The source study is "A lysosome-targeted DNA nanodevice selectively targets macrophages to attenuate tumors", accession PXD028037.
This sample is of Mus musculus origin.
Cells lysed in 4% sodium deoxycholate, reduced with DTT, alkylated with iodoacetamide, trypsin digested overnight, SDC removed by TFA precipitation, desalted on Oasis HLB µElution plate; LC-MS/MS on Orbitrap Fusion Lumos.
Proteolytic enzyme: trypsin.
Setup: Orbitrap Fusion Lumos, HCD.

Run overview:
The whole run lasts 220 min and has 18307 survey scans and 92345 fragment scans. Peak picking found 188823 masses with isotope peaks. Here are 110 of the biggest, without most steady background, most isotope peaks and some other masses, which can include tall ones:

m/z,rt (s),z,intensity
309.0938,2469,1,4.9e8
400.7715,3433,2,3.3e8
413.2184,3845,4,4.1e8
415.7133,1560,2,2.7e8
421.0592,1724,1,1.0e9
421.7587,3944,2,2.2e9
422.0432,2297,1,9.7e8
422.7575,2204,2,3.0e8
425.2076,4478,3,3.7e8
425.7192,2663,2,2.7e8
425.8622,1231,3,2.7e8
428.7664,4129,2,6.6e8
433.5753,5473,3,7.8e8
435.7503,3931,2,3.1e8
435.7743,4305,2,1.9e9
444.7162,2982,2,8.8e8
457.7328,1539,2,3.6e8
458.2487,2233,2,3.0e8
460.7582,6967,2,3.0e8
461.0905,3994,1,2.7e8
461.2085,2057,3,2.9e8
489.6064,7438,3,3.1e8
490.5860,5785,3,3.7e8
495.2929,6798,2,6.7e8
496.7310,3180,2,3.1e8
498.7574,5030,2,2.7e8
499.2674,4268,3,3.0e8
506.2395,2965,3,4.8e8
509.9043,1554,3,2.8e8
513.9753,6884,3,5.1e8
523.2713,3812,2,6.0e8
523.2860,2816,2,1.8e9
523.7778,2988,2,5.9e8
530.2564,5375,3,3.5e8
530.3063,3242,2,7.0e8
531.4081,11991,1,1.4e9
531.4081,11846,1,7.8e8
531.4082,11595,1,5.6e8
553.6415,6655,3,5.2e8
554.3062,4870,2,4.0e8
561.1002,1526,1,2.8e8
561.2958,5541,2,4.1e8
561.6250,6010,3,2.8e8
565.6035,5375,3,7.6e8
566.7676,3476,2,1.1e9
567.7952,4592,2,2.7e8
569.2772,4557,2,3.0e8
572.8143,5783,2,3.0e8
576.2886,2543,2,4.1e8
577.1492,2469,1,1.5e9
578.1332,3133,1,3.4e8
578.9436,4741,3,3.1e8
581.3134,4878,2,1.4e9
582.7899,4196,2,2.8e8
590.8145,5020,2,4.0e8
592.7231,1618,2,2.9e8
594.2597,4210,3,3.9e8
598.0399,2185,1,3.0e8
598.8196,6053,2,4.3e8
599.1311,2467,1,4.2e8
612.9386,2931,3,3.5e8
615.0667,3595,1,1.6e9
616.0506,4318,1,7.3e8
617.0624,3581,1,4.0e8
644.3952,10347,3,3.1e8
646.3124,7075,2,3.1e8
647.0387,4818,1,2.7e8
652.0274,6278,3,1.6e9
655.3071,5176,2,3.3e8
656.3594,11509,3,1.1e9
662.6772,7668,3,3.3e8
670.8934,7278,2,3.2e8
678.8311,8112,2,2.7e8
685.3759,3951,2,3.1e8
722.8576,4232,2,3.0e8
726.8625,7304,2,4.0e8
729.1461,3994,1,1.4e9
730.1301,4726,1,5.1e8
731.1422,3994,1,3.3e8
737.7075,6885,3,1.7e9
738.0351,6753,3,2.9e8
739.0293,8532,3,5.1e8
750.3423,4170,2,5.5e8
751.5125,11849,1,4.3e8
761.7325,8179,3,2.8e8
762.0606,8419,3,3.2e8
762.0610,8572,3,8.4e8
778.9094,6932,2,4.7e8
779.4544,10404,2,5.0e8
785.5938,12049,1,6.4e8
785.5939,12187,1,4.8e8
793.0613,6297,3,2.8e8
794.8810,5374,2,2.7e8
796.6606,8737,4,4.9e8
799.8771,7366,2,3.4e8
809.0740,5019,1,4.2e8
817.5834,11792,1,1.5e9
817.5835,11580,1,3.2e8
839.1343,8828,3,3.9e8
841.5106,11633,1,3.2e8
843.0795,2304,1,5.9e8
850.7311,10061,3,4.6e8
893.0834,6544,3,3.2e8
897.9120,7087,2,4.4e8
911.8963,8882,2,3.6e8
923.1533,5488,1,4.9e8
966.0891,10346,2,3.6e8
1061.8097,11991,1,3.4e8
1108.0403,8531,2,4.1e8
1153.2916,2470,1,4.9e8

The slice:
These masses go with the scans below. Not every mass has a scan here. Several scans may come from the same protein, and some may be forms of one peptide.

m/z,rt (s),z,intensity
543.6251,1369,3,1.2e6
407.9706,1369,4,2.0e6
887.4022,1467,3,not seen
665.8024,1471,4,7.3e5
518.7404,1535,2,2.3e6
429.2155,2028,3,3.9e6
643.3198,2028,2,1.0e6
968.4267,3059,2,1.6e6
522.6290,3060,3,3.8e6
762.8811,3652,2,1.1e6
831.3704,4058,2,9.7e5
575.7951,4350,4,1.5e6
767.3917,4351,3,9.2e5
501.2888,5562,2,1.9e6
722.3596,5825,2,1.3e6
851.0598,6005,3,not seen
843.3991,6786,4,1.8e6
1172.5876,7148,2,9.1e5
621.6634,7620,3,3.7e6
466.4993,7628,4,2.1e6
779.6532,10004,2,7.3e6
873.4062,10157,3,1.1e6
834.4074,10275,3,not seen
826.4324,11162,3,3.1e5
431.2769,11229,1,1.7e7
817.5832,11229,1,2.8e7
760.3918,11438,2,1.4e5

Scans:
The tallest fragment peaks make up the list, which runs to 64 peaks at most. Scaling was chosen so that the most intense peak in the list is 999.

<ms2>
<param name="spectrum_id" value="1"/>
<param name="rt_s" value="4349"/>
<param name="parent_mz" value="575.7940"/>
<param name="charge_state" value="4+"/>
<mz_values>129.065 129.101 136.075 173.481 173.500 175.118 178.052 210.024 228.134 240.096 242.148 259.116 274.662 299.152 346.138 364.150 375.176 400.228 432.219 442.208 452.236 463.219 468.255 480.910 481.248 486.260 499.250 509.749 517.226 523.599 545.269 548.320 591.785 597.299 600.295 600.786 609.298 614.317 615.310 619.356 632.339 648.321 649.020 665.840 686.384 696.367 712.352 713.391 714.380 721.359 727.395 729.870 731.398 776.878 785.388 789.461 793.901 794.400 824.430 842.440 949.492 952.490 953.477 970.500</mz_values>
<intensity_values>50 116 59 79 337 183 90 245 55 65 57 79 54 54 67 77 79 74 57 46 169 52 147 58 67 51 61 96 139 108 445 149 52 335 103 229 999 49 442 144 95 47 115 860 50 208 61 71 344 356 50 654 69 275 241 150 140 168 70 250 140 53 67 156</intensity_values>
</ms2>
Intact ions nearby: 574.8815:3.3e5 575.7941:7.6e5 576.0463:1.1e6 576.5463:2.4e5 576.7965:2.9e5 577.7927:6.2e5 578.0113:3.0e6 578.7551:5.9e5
Plausible peptides: {"ESRLEVQQLQADRDSLQER": "99%"}
Protein: Nestin (Nes, Q6P5H2)
What each peak is:
175.118	y1
228.134	VQ internal
242.148	QL internal
299.152	b5-H2O^2
432.219	y3
452.236	y7^2
468.255	b4-H2O
509.749	y8^2
545.269	y9^2
597.299	b5-H2O
600.295	y10-H2O^2
600.786	y10-NH3^2
609.298	y10^2
615.310	b5
632.339	y5
665.840	y11^2
686.384	a6
696.367	b6-H2O
714.380	b6
721.359	y12-NH3^2
729.870	y12^2
785.388	y13-NH3^2
793.901	y13^2
794.400	y13^2 M+1
824.430	b7-H2O
842.440	b7
952.490	b8-H2O
953.477	b8-NH3
970.500	b8
Likely also present: HHNQPYC(+57.02)GIAPYIR [z=3] - b4 517.226, y4 548.320, y5 619.356, y7 789.461, y8 949.492

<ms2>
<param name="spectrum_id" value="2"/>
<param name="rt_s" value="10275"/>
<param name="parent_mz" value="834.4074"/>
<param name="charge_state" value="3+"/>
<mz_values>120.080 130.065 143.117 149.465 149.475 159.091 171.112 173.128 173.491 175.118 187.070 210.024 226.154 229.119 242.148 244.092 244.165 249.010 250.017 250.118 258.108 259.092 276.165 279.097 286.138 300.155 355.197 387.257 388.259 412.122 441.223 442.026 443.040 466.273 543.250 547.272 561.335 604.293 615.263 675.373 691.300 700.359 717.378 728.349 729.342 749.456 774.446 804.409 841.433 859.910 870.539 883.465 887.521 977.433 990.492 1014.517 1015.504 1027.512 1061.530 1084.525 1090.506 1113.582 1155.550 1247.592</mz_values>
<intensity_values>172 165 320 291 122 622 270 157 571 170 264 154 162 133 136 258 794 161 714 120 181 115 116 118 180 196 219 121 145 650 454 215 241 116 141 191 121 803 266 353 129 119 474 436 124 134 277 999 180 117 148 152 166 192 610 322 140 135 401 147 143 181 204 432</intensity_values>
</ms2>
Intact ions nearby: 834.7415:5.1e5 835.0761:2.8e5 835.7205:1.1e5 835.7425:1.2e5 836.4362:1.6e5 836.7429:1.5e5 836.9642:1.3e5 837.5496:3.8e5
Plausible peptides: {"AVEEGELLQDAVGEAWSLGSSEPK": "99%"}
Protein: Nestin (Nes, Q6P5H2)
What each peak is:
143.117	a2
159.091	imm W
171.112	b2
187.070	EG internal
226.154	y2-H2O
229.119	VE internal
242.148	LQ internal
244.092	QD internal
244.165	y2
258.108	GEA internal
259.092	EE internal
286.138	DAV internal
300.155	b3
355.197	y3-H2O
547.272	y5
604.293	y6
615.263	b6
700.359	y7-NH3
717.378	y7
728.349	b7
804.409	y8
841.433	b8
990.492	y9
1061.530	y10
1084.525	b10
1155.550	b11
1247.592	y12

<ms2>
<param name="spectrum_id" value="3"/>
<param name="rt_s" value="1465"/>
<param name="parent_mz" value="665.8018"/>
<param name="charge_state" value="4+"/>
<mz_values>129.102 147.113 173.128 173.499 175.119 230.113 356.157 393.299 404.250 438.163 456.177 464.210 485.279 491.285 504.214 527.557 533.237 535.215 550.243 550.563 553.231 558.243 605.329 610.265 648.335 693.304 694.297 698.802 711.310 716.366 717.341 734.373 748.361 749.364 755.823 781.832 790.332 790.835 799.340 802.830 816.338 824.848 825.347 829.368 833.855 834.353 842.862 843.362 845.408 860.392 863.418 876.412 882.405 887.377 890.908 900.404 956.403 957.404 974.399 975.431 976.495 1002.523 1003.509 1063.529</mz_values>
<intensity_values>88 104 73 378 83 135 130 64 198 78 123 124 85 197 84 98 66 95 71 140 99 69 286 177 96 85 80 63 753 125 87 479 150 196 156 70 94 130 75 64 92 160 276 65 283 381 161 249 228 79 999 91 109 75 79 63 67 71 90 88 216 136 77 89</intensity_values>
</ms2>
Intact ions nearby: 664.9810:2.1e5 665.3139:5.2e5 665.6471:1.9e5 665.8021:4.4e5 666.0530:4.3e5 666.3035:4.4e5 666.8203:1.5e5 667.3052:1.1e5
Plausible peptides: {"TQNHETPGKENC(+57.02)NSSIEENSGTVK": "99%"}
Protein: Nestin (Nes, Q6P5H2)
What each peak is:
129.102	y1-H2O
147.113	y1
230.113	b2
356.157	b6^2
404.250	y4
491.285	y5
504.214	b13^3
533.237	b14^3
605.329	y6
610.265	b5
693.304	b6-H2O
698.802	b12^2
711.310	b6
716.366	y7-H2O
717.341	y7-NH3
734.373	y7
755.823	b13^2
790.332	b7-H2O
790.835	b14-NH3^2
799.340	b14^2
825.347	y15-H2O^2
833.855	b15-H2O^2
834.353	y15^2
842.862	b15^2
843.362	b15^2 M+1
845.408	y8-H2O
863.418	y8
975.431	y18^2
976.495	y9
1063.529	y10

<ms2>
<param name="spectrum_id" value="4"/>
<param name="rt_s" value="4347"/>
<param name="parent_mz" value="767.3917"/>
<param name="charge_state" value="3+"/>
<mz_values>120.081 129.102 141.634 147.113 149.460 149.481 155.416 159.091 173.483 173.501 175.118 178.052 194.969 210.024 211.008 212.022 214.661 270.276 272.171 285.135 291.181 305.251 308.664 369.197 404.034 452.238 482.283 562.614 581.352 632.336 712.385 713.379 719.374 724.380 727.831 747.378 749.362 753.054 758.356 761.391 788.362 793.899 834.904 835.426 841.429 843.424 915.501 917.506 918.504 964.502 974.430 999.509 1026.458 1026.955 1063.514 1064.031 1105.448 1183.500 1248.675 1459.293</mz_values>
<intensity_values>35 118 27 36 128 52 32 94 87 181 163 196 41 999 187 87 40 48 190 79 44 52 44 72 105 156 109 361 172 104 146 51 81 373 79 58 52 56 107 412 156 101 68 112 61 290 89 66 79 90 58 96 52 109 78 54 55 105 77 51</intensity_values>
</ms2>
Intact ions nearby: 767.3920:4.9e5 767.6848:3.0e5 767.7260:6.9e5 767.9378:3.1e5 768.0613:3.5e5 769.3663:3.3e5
Same neutral mass as scan 1, in a different charge state and at about the same time. Recurring here: that scan's y1, y5, y7^2 and y13^2.
Plausible peptides: {"ESRLEVQQLQADRDSLQER": "90%"}
Protein: Nestin (Nes, Q6P5H2)
What each peak is:
175.118	y1
452.238	y7^2
632.336	y5
724.380	y18^3
761.391	prec-H2O^3
793.899	y13^2
834.904	b14^2
843.424	y14^2
964.502	y16^2
1063.514	b18^2

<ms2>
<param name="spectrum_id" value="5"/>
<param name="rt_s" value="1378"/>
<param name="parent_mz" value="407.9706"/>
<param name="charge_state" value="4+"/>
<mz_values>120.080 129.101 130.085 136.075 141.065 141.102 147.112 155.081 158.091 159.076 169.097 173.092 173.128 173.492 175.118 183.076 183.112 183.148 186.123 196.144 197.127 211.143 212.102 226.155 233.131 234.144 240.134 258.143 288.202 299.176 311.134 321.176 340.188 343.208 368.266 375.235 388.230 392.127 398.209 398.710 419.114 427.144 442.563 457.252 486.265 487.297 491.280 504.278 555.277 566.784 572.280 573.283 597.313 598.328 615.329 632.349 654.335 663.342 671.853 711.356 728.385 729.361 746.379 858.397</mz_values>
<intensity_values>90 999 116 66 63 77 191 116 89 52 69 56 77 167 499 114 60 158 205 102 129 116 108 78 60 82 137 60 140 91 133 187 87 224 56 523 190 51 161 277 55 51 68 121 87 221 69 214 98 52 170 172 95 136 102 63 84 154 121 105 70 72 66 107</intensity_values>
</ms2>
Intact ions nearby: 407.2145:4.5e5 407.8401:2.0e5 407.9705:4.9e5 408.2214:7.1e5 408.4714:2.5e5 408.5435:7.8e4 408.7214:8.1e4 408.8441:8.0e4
Plausible peptides: {"TGKPLEKENQESLR": "99%"}
Protein: Nestin (Nes, Q6P5H2)
What each peak is:
141.065	b2-H2O
158.091	y1-NH3
159.076	b2
175.118	y1
288.202	y2
340.188	PLE internal
375.235	y3
486.265	y4-H2O
504.278	y4
566.784	y9^2
663.342	y11-NH3^2
671.853	y11^2
729.361	y6-NH3
746.379	y6
858.397	y7-NH3

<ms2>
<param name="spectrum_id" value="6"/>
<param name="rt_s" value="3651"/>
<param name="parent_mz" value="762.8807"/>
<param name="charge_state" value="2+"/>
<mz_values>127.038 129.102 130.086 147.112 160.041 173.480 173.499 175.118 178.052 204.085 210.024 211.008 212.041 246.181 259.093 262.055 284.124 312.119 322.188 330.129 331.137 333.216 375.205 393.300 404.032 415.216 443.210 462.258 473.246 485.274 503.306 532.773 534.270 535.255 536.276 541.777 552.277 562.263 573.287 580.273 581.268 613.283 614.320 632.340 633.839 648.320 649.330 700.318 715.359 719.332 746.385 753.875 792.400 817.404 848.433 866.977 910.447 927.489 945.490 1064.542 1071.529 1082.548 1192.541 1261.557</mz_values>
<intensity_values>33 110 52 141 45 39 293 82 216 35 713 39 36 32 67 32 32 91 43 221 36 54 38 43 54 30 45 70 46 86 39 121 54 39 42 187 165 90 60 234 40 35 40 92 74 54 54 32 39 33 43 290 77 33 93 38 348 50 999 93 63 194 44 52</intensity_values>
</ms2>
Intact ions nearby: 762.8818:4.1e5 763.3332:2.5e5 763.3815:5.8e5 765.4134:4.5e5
Plausible peptides: {"EEAIHPSLGEESVK": "99%"}
Protein: Nestin (Nes, Q6P5H2)
What each peak is:
129.102	y1-H2O
130.086	y1-NH3
147.112	y1
246.181	y2
259.093	b2
312.119	b3-H2O
322.188	AIH internal
330.129	b3
333.216	y3
415.216	a4
443.210	b4
462.258	y4
473.246	y9^2
532.773	y10-H2O^2
541.777	y10^2
552.277	a5
562.263	b5-H2O
573.287	y5-H2O
580.273	b5
613.283	PSLGEE internal
633.839	y12^2
648.320	y6
753.875	prec-H2O^2
848.433	y8
927.489	y9-H2O
945.490	y9
1064.542	y10-H2O
1082.548	y10
1192.541	b11
1261.557	b12-H2O

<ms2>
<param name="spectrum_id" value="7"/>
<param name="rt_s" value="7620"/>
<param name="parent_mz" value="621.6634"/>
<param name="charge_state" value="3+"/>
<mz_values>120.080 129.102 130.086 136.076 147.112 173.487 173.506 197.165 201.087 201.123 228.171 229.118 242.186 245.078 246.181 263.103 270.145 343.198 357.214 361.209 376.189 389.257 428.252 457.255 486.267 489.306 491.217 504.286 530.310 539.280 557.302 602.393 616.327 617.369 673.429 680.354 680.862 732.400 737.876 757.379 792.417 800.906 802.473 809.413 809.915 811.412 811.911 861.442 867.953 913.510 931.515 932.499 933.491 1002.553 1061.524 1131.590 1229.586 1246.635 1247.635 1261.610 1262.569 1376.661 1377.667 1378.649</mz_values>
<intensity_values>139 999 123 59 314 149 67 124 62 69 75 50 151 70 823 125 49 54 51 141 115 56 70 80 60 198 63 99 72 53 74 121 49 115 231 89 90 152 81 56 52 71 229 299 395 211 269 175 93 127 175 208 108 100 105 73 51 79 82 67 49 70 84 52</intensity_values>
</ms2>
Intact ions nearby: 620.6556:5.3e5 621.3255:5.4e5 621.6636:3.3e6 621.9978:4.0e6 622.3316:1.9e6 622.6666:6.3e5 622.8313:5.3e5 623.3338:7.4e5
Plausible peptides: {"KIFDIDEAEEAIKDVK": "99%"}
Protein: Eukaryotic translation initiation factor 2 subunit 2 (Eif2s2, Q99L45)
What each peak is:
120.080	imm F
129.102	y1-H2O
130.086	y1-NH3
147.112	y1
201.087	EA internal
201.123	DI-CO internal
228.171	y2-H2O
229.118	DI internal
242.186	b2
245.078	DE internal
246.181	y2
263.103	FD internal
343.198	y3-H2O
357.214	IKD internal
361.209	y3
376.189	IFD internal
389.257	b3
428.252	AIKD internal
457.255	y8-H2O^2
486.267	b4-H2O
489.306	y4
491.217	FDID internal
504.286	b4
557.302	y10-H2O^2
602.393	y5
617.369	b5
673.429	y6
680.354	y12^2
680.862	y12^2 M+1
732.400	b6
737.876	y13^2
800.906	b14-NH3^2
802.473	y7
809.413	b14^2
809.915	b14^2 M+1
811.412	y14^2
811.911	y14^2 M+1
861.442	b7
867.953	y15^2
913.510	y8-H2O
931.515	y8
1002.553	y9
1061.524	b9
1131.590	y10
1229.586	y11-NH3
1246.635	y11
1247.635	y11 M+1
1261.610	b11

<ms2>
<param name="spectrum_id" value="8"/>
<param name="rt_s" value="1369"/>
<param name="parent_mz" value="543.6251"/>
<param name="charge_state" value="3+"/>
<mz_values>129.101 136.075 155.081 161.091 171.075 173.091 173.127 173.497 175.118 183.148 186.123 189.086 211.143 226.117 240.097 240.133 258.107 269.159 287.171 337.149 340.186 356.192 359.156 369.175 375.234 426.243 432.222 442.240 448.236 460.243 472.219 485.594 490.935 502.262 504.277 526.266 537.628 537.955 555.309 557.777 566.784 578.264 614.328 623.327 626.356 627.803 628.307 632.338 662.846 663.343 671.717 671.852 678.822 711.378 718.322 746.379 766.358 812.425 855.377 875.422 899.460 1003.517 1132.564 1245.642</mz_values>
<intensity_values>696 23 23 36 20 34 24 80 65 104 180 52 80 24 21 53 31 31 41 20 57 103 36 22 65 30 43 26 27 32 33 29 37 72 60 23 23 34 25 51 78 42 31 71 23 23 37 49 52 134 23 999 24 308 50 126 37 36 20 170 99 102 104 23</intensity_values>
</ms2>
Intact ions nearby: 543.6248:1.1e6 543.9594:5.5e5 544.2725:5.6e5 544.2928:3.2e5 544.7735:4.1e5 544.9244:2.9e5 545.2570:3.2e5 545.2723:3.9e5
Same neutral mass as scan 5, in a different charge state and at about the same time. Recurring here: that scan's y1, y3, y4, y6, y9^2 and y11^2.
Plausible peptides: {"TGKPLEKENQESLR": "99%"}
Protein: Nestin (Nes, Q6P5H2)
What each peak is:
175.118	y1
183.148	PL-CO internal
186.123	GK internal
211.143	PL internal
240.097	QE-H2O internal
258.107	QE internal
269.159	b3-H2O
287.171	b3
340.186	PLE internal
375.234	y3
448.236	y11^3
490.935	y12^3
502.262	y8^2
504.277	y4
537.955	prec-NH3^3
557.777	y9-H2O^2
566.784	y9^2
614.328	y5-H2O
623.327	y10^2
626.356	b6
632.338	y5
662.846	y11-H2O^2
663.343	y11-NH3^2
671.852	y11^2
746.379	y6
875.422	y7
1003.517	y8
1132.564	y9
1245.642	y10
Likely also present: STSTPTSPGPR [z=2] - b2 189.086, y4 426.243, y7 711.378, y8 812.425, y9 899.460

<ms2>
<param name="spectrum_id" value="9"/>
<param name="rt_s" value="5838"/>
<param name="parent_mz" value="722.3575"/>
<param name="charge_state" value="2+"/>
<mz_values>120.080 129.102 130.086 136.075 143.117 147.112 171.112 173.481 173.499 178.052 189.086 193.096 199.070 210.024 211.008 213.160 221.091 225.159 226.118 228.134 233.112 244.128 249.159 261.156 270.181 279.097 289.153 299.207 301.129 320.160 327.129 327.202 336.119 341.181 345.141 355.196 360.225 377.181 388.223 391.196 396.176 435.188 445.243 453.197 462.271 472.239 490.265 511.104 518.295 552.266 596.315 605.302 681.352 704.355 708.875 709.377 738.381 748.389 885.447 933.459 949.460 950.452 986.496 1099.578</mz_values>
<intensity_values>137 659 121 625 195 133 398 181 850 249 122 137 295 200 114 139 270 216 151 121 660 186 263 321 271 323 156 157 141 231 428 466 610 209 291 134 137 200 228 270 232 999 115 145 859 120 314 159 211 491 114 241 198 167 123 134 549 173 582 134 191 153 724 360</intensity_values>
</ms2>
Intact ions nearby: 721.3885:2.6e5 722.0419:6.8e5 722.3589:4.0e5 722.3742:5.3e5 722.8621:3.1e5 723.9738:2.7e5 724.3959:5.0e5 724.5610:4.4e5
Plausible peptides: {"DTQLTFGYGTVNK": "99%"}
Protein: Transmembrane protein 104 (Tmem104, Q3TB48)
What each peak is:
120.080	imm F
129.102	y1-H2O
130.086	y1-NH3
136.075	imm Y
147.112	y1
189.086	a2
199.070	b2-H2O
244.128	y2-NH3
261.156	y2
327.129	b3-H2O
341.181	y6^2
345.141	b3
360.225	y3
490.265	QLTF internal
518.295	y5
681.352	y6
738.381	y7
885.447	y8
986.496	y9
1099.578	y10

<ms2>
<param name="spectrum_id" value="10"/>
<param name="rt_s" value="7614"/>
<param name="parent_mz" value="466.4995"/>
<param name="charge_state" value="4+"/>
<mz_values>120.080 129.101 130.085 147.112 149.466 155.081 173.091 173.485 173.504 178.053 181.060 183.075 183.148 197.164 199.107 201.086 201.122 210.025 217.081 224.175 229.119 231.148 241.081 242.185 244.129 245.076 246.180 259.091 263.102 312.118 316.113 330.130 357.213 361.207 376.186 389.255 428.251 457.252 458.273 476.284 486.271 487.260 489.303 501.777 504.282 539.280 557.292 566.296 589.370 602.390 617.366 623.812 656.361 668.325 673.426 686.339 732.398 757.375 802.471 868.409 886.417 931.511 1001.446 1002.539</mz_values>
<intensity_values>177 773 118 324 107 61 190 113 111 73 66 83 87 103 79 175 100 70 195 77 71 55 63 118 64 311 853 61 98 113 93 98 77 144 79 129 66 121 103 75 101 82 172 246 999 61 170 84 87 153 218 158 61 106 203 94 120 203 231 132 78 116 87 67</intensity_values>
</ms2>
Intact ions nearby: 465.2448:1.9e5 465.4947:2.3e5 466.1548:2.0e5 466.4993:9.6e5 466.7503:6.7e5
Same neutral mass as scan 7, at another charge and at about the same time. The peaks in common include that scan's y2, y3, y4, y5, y6, y7, y8 and y9.
Plausible peptides: {"KIFDIDEAEEAIKDVK": "99%"}
Protein: Eukaryotic translation initiation factor 2 subunit 2 (Eif2s2, Q99L45)
What each peak is:
120.080	imm F
129.101	y1-H2O
130.085	y1-NH3
147.112	y1
173.091	EA-CO internal
183.075	EA-H2O internal
201.086	EA internal
201.122	DI-CO internal
217.081	DE-CO internal
224.175	b2-H2O
229.119	DI internal
241.081	EE-H2O internal
242.185	b2
244.129	b4-NH3^2
245.076	DE internal
246.180	y2
259.091	EE internal
263.102	FD internal
312.118	EAE-H2O internal
316.113	DEA internal
330.130	EAE internal
357.213	IKD internal
361.207	y3
376.186	IFD internal
389.255	b3
428.251	AIKD internal
457.252	y8-H2O^2
476.284	a4
486.271	b4-H2O
487.260	b4-NH3
489.303	y4
501.777	y9^2
504.282	b4
557.292	y10-H2O^2
566.296	y10^2
589.370	a5
602.390	y5
617.366	b5
623.812	y11^2
673.426	y6
732.398	b6
802.471	y7
931.511	y8
1002.539	y9

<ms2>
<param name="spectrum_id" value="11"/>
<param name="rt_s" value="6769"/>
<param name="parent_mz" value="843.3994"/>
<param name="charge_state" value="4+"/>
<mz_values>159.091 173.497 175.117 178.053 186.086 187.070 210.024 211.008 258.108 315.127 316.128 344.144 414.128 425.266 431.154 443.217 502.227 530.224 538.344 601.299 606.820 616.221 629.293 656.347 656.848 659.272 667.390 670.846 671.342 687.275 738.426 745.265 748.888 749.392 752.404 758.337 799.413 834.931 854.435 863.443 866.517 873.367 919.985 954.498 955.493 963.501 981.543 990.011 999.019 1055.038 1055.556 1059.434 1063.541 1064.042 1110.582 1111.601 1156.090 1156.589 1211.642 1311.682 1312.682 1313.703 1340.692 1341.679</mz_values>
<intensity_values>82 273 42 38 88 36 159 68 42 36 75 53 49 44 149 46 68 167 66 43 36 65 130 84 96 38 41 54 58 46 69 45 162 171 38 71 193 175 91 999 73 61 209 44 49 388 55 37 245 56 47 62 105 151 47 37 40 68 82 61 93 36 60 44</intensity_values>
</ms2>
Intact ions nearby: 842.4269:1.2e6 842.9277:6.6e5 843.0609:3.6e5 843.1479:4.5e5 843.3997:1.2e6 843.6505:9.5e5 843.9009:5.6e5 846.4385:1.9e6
Plausible peptides: {"WEDVVEDGEGQEASLGATGVETEDKAELHLR as its M+1 isotope": "99%"}
Protein: Nestin (Nes, Q6P5H2)
What each peak is:
159.091	imm W
175.117	y1
186.086	GQ internal
187.070	GE internal
258.108	QE internal
316.128	b2
344.144	EDV internal
425.266	y3
431.154	b3
443.217	EDVV internal
502.227	a4
530.224	b4
538.344	y4
601.299	a5
629.293	b5
667.390	y5
670.846	y11^2
671.342	y11^2 M+1
738.426	y6
748.888	y13^2
749.392	y13^2 M+1
758.337	b6
799.413	y14^2
834.931	y15^2
854.435	y16-H2O^2
863.443	y16^2
866.517	y7
873.367	b7
919.985	y17^2
954.498	y18-H2O^2
963.501	y18^2
981.543	y8
990.011	y19-H2O^2
999.019	y19^2
1055.038	y20-NH3^2
1059.434	b9
1063.541	y20^2
1064.042	y20^2 M+1
1110.582	y9
1156.090	y22^2
1156.589	y22^2 M+1
1211.642	y10
1340.692	y11

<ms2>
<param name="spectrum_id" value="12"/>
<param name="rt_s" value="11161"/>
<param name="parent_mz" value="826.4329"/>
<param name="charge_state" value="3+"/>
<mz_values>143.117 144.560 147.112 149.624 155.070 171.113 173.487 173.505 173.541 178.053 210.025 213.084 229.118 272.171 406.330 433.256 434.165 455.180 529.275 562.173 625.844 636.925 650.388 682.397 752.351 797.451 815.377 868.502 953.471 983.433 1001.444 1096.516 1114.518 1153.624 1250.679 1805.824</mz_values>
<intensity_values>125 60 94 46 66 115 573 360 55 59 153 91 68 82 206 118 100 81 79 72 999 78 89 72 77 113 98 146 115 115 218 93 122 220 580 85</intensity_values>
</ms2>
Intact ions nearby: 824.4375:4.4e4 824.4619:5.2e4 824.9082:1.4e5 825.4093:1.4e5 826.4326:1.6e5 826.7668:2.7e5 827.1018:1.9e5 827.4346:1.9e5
Plausible peptides: {"GIETGAEDIDILPN(+0.98)GLAFFSVGLK": "85%"}
Protein: Serum paraoxonase/arylesterase 2 (Pon2, Q62086)
What each peak is:
143.117	a2
147.112	y1
171.113	b2
229.118	DI internal
625.844	y12^2
650.388	y6
797.451	y7
868.502	y8
983.433	b10-H2O
1001.444	b10
1096.516	b11-H2O
1114.518	b11
1153.624	y11
1250.679	y12

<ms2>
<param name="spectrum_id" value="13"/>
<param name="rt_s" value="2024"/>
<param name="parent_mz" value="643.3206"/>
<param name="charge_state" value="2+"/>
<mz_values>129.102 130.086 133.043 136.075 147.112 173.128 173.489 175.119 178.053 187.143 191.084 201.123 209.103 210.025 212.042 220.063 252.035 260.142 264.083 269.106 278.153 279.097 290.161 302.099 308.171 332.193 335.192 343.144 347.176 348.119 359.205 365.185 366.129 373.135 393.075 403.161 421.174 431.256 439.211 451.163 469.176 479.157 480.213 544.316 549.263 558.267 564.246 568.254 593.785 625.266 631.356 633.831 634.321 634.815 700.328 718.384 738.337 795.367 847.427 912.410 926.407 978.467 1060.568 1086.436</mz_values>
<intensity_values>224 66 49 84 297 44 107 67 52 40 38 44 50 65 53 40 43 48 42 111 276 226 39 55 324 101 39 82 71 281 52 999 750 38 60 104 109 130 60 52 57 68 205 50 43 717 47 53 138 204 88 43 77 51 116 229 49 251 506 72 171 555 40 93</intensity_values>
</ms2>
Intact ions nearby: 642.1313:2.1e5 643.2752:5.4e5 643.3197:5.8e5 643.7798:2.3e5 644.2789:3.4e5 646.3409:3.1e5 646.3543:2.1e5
Plausible peptides: {"VAHMESSLGQAR": "99%"}
Protein: Nestin (Nes, Q6P5H2)
What each peak is:
175.119	y1
290.161	b3-H2O
308.171	b3
439.211	b4
544.316	y5
549.263	y10-H2O^2
558.267	y10^2
568.254	b5
593.785	y11^2
631.356	y6
718.384	y7
847.427	y8
978.467	y9

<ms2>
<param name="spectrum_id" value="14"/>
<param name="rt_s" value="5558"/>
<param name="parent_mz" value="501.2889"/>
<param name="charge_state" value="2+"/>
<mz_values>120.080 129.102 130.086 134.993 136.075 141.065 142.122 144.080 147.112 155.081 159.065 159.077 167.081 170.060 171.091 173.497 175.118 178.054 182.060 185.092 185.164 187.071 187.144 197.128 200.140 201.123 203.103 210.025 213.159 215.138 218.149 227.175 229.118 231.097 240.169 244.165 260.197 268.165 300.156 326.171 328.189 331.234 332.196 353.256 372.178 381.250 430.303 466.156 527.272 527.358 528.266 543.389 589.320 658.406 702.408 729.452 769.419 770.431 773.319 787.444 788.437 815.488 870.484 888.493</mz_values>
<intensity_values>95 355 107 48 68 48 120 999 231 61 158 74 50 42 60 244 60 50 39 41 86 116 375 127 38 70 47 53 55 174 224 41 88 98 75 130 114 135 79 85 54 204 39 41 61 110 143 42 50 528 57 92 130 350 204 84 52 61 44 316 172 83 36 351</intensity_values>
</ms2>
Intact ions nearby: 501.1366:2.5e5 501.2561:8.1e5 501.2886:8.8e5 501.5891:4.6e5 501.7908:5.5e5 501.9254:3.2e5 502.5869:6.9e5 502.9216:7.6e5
Plausible peptides: {"ITEMPGIIK": "99%"}
Protein: DnaJ heat shock protein family (Hsp40) member C13 (Dnajc13, D4AFX7)
What each peak is:
129.102	y1-H2O
130.086	y1-NH3
147.112	y1
187.144	a2
197.128	b2-H2O
215.138	b2
260.197	y2
268.165	PGI internal
326.171	b3-H2O
381.250	PGII internal
430.303	y4
527.358	y5
658.406	y6
769.419	y7-H2O
787.444	y7
870.484	y8-H2O
888.493	y8

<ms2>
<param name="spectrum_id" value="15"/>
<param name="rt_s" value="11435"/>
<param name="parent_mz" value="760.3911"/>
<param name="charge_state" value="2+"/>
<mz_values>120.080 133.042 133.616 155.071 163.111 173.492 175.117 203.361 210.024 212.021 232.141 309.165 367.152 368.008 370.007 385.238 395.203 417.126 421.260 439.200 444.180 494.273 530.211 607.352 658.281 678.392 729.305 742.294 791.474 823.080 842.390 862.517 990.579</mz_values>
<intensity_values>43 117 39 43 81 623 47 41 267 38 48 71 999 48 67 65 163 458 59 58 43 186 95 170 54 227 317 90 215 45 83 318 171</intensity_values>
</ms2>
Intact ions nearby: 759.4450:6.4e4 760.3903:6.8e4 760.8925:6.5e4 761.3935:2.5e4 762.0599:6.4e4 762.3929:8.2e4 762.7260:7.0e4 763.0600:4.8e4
Plausible peptides: {"C(+39.99)LC(+57.02)LQALAIVYGR": "75%"}
Protein: DnaJ heat shock protein family (Hsp40) member C13 (Dnajc13, D4AFX7), if the peptide is right
What each peak is:
133.042	imm C(cam)
175.117	y1
232.141	y2
395.203	y3
417.126	b3
494.273	y4
530.211	b4
607.352	y5
678.392	y6
729.305	b6
791.474	y7
842.390	b7
862.517	y8
990.579	y9

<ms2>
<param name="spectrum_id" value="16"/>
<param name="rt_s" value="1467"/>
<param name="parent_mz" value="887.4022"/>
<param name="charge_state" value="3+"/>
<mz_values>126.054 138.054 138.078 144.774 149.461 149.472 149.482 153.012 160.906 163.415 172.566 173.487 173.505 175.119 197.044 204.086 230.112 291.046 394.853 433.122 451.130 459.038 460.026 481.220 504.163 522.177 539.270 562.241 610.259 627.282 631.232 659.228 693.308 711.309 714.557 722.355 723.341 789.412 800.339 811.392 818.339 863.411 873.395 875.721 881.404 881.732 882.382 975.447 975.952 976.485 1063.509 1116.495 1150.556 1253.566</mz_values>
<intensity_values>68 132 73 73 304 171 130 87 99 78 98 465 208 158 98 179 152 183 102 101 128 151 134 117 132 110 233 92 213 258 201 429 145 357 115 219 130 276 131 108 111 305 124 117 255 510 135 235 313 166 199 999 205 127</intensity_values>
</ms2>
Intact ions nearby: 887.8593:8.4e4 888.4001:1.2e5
The same neutral mass as scan 3, in a different charge state and at about the same time. Recurring here: scan 3's b2, b5, b6, y8, y9, y10 and y18^2.
Plausible peptides: {"TQNHETPGKENC(+57.02)NSSIEENSGTVK": "90%"}
Protein: Nestin (Nes, Q6P5H2)
What each peak is:
230.112	b2
481.220	b4
610.259	b5
693.308	b6-H2O
711.309	b6
863.411	y8
881.404	prec-H2O^3
881.732	prec-NH3^3
975.447	y18^2
975.952	y18^2 M+1
976.485	y9
1063.509	y10
1150.556	y11

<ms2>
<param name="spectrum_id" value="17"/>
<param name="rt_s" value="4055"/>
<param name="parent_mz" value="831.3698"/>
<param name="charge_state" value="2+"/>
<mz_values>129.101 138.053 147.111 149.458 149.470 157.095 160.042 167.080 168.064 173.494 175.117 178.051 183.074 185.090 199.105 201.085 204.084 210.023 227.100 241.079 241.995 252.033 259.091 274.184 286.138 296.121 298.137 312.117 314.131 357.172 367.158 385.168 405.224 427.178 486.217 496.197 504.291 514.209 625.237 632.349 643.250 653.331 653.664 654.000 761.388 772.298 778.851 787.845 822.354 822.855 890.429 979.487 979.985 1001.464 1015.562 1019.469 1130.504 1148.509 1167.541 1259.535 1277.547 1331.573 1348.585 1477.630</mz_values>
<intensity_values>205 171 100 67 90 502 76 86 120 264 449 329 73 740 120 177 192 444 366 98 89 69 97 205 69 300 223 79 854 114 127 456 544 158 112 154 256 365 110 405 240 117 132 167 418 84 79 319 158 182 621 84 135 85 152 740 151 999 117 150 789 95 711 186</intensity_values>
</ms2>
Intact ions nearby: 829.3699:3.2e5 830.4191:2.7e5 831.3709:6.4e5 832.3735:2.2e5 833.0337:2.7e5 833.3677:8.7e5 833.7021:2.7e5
Plausible peptides: {"SPEAEEEEEQVMVR": "99%"}
Protein: Nestin (Nes, Q6P5H2)
What each peak is:
157.095	a2
167.080	b2-H2O
175.117	y1
183.074	EA-H2O internal
185.090	b2
199.105	PE-CO internal
201.085	EA internal
227.100	PE internal
241.079	EE-H2O internal
259.091	EE internal
274.184	y2
286.138	a3
296.121	b3-H2O
298.137	PEA internal
314.131	b3
357.172	a4
367.158	b4-H2O
385.168	b4
405.224	y3
427.178	PEAE internal
486.217	a5
496.197	b5-H2O
504.291	y4
514.209	b5
625.237	b6-H2O
632.349	y5
643.250	b6
761.388	y6
772.298	b7
787.845	y13^2
822.354	prec-H2O^2
822.855	prec-NH3^2
890.429	y7
1001.464	y8-H2O
1019.469	y8
1130.504	y9-H2O
1148.509	y9
1259.535	y10-H2O
1277.547	y10
1331.573	y11-NH3
1348.585	y11
1477.630	y12

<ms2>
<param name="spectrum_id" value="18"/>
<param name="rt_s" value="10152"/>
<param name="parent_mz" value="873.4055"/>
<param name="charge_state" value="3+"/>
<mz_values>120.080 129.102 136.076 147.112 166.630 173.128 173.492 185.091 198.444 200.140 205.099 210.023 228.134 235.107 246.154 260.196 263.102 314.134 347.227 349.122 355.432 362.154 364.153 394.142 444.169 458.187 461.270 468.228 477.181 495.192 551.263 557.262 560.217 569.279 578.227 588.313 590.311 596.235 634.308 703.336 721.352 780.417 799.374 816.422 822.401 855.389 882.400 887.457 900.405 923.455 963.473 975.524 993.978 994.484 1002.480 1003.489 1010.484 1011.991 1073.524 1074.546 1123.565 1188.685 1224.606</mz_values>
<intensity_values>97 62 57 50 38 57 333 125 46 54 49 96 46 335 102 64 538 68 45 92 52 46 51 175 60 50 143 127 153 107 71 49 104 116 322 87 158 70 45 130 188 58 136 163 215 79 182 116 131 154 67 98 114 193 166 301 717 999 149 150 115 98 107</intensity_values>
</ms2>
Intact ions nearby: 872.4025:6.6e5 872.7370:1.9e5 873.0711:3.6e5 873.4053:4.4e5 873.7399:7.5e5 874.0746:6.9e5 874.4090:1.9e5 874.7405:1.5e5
Plausible peptides: {"DFMTTPPC(+57.02)ITTETISTTMENSLK": "99%"}
Protein: Band 4.1-like protein 1 (Epb41l1, Q9Z2H5)
What each peak is:
120.080	imm F
129.102	y1-H2O
147.112	y1
235.107	a2
260.196	y2
263.102	b2
347.227	y3
394.142	b3
461.270	y4
468.228	PPC(+57.02)I internal
477.181	b4-H2O
495.192	b4
578.227	b5-H2O
590.311	y5
596.235	b5
703.336	y6-H2O
721.352	y6
822.401	y7
923.455	y8
963.473	y17^2
1003.489	y18-NH3^2
1010.484	y9
1011.991	y18^2
1123.565	y10
1224.606	y11

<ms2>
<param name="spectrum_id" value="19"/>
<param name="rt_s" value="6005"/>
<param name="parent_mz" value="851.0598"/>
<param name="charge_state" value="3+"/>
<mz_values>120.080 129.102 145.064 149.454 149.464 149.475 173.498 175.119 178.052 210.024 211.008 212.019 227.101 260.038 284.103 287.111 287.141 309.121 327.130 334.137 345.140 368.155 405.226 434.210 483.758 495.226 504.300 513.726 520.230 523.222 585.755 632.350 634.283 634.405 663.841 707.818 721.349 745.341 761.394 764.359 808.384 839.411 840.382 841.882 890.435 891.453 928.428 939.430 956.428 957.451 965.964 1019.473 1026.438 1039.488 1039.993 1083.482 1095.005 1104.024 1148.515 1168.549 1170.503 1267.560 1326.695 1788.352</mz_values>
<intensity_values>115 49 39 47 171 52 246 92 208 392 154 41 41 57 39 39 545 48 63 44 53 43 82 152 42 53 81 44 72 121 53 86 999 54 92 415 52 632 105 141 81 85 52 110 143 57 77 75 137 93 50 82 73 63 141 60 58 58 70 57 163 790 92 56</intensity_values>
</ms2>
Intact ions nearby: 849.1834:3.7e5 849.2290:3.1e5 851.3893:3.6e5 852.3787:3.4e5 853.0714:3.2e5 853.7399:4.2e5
Compared with scan 17, this peptide measures about 889.43 Da heavier. Recurring here: that scan's y1, y3, y4, y5, y6, y8 and y9.
Plausible peptides: {"ESQEFLRSPEAEEEEEQVMVR": "99%"}
Protein: Nestin (Nes, Q6P5H2)
What each peak is:
120.080	imm F
175.119	y1
327.130	b3-H2O
345.140	b3
405.226	y3
504.300	y4
632.350	y5
761.394	y6
890.435	b7
957.451	y16-NH3^2
965.964	y16^2
1019.473	y8
1039.488	y17^2
1039.993	y17^2 M+1
1095.005	y18-H2O^2
1104.024	y18^2
1148.515	y9

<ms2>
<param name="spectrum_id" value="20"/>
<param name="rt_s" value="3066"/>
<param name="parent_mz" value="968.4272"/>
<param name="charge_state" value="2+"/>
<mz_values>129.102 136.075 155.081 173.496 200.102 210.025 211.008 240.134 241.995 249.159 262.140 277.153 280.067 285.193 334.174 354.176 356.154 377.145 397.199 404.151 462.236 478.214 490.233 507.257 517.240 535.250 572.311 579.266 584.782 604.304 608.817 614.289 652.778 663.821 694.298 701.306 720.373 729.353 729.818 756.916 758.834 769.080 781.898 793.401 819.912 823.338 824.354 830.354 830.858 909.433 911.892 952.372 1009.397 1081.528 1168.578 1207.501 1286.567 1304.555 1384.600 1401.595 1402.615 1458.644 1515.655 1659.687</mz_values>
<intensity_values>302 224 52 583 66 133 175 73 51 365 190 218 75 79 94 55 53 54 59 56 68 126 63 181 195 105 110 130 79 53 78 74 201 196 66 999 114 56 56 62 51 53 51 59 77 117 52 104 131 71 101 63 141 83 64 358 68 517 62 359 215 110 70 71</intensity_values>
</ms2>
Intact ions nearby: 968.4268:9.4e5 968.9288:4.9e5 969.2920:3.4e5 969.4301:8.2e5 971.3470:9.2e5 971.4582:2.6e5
Plausible peptides: {"SSGFLDYC(+57.02)M(+15.99)KVPGSEDK": "80%"}
Protein: Thrombospondin type-1 domain-containing protein 7B (Thsd7b, Q6P4U0), if the peptide is right
What each peak is:
129.102	y1-H2O
136.075	imm Y
262.140	y2
478.214	y4
614.289	y6-H2O
652.778	b11^2
701.306	b12^2
729.818	b13^2
1286.567	b11-H2O
1304.555	b11
1384.600	b12-NH3
1401.595	b12
1458.644	b13

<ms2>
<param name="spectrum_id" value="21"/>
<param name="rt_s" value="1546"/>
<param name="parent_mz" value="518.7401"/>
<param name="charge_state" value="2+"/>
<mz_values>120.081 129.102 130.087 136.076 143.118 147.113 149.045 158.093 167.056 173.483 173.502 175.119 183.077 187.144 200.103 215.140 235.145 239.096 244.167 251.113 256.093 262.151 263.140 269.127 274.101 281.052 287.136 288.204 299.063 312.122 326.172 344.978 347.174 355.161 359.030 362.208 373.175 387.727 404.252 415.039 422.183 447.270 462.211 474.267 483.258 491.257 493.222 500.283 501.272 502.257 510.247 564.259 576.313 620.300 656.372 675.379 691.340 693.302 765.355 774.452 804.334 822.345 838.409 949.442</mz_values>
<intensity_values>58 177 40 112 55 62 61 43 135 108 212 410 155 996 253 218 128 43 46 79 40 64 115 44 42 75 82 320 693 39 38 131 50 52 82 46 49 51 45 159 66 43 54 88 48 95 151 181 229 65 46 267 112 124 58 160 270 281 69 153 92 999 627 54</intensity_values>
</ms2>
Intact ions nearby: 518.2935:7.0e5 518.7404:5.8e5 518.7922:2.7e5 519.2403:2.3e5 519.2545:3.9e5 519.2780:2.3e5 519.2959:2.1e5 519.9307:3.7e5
Plausible peptides: {"TIEEAAC(+57.02)SR": "99%"}
Protein: Nestin (Nes, Q6P5H2)
What each peak is:
158.093	y1-NH3
175.119	y1
187.144	a2
215.140	b2
262.151	y2
326.172	b3-H2O
422.183	y3
493.222	y4
564.259	y5
693.302	y6
804.334	y7-H2O
822.345	y7

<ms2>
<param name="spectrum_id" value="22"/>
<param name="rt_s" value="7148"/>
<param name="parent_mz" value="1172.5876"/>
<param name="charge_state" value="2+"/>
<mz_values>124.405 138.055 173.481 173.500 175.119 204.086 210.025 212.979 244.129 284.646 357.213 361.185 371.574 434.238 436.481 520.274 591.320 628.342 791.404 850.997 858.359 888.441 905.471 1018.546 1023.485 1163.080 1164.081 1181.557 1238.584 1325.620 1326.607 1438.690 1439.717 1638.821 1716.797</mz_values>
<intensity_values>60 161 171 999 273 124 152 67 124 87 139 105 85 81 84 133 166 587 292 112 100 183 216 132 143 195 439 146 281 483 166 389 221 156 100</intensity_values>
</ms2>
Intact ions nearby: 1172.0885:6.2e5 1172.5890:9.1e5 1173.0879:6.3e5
Plausible peptides: unidentified

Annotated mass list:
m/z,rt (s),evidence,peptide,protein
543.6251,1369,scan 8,TGKPLEKENQESLR,Nes
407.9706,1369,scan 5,TGKPLEKENQESLR,Nes
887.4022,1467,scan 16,TQNHETPGKENC(+57.02)NSSIEENSGTVK,Nes
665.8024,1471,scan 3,TQNHETPGKENC(+57.02)NSSIEENSGTVK,Nes
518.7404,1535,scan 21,TIEEAAC(+57.02)SR,Nes
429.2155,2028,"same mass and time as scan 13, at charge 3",VAHMESSLGQAR,Nes
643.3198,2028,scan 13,VAHMESSLGQAR,Nes
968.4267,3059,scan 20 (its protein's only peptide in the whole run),SSGFLDYC(+57.02)M(+15.99)KVPGSEDK (uncertain),"Thsd7b, if the peptide is right (rests on one peptide)"
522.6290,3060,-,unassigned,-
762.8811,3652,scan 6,EEAIHPSLGEESVK,Nes
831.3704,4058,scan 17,SPEAEEEEEQVMVR,Nes
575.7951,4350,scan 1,ESRLEVQQLQADRDSLQER,Nes
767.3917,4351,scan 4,ESRLEVQQLQADRDSLQER,Nes
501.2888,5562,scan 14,ITEMPGIIK,Dnajc13
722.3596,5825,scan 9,DTQLTFGYGTVNK,Tmem104
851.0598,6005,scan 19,ESQEFLRSPEAEEEEEQVMVR,Nes
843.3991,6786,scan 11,WEDVVEDGEGQEASLGATGVETEDKAELHLR as its M+1 isotope,Nes
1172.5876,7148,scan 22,unassigned,-
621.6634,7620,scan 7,KIFDIDEAEEAIKDVK,Eif2s2
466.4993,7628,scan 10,KIFDIDEAEEAIKDVK,Eif2s2
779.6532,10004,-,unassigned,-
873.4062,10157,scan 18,DFMTTPPC(+57.02)ITTETISTTMENSLK,Epb41l1
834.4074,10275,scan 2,AVEEGELLQDAVGEAWSLGSSEPK,Nes
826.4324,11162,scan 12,GIETGAEDIDILPN(+0.98)GLAFFSVGLK,Pon2
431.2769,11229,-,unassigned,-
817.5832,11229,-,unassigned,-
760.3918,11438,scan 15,C(+39.99)LC(+57.02)LQALAIVYGR (uncertain),"Dnajc13, if the peptide is right"

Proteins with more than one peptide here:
- Scans 1, 2, 3, 4, 5, 6, 8, 11, 13, 16, 17, 19 and 21: 10 peptides of Nestin (Nes, Q6P5H2). These scans cover residues 105-113, 198-209, 221-239, 551-574, 827-840, 956-976, 1233-1263, 1271-1294 and 1374-1387 of its 1864 residues.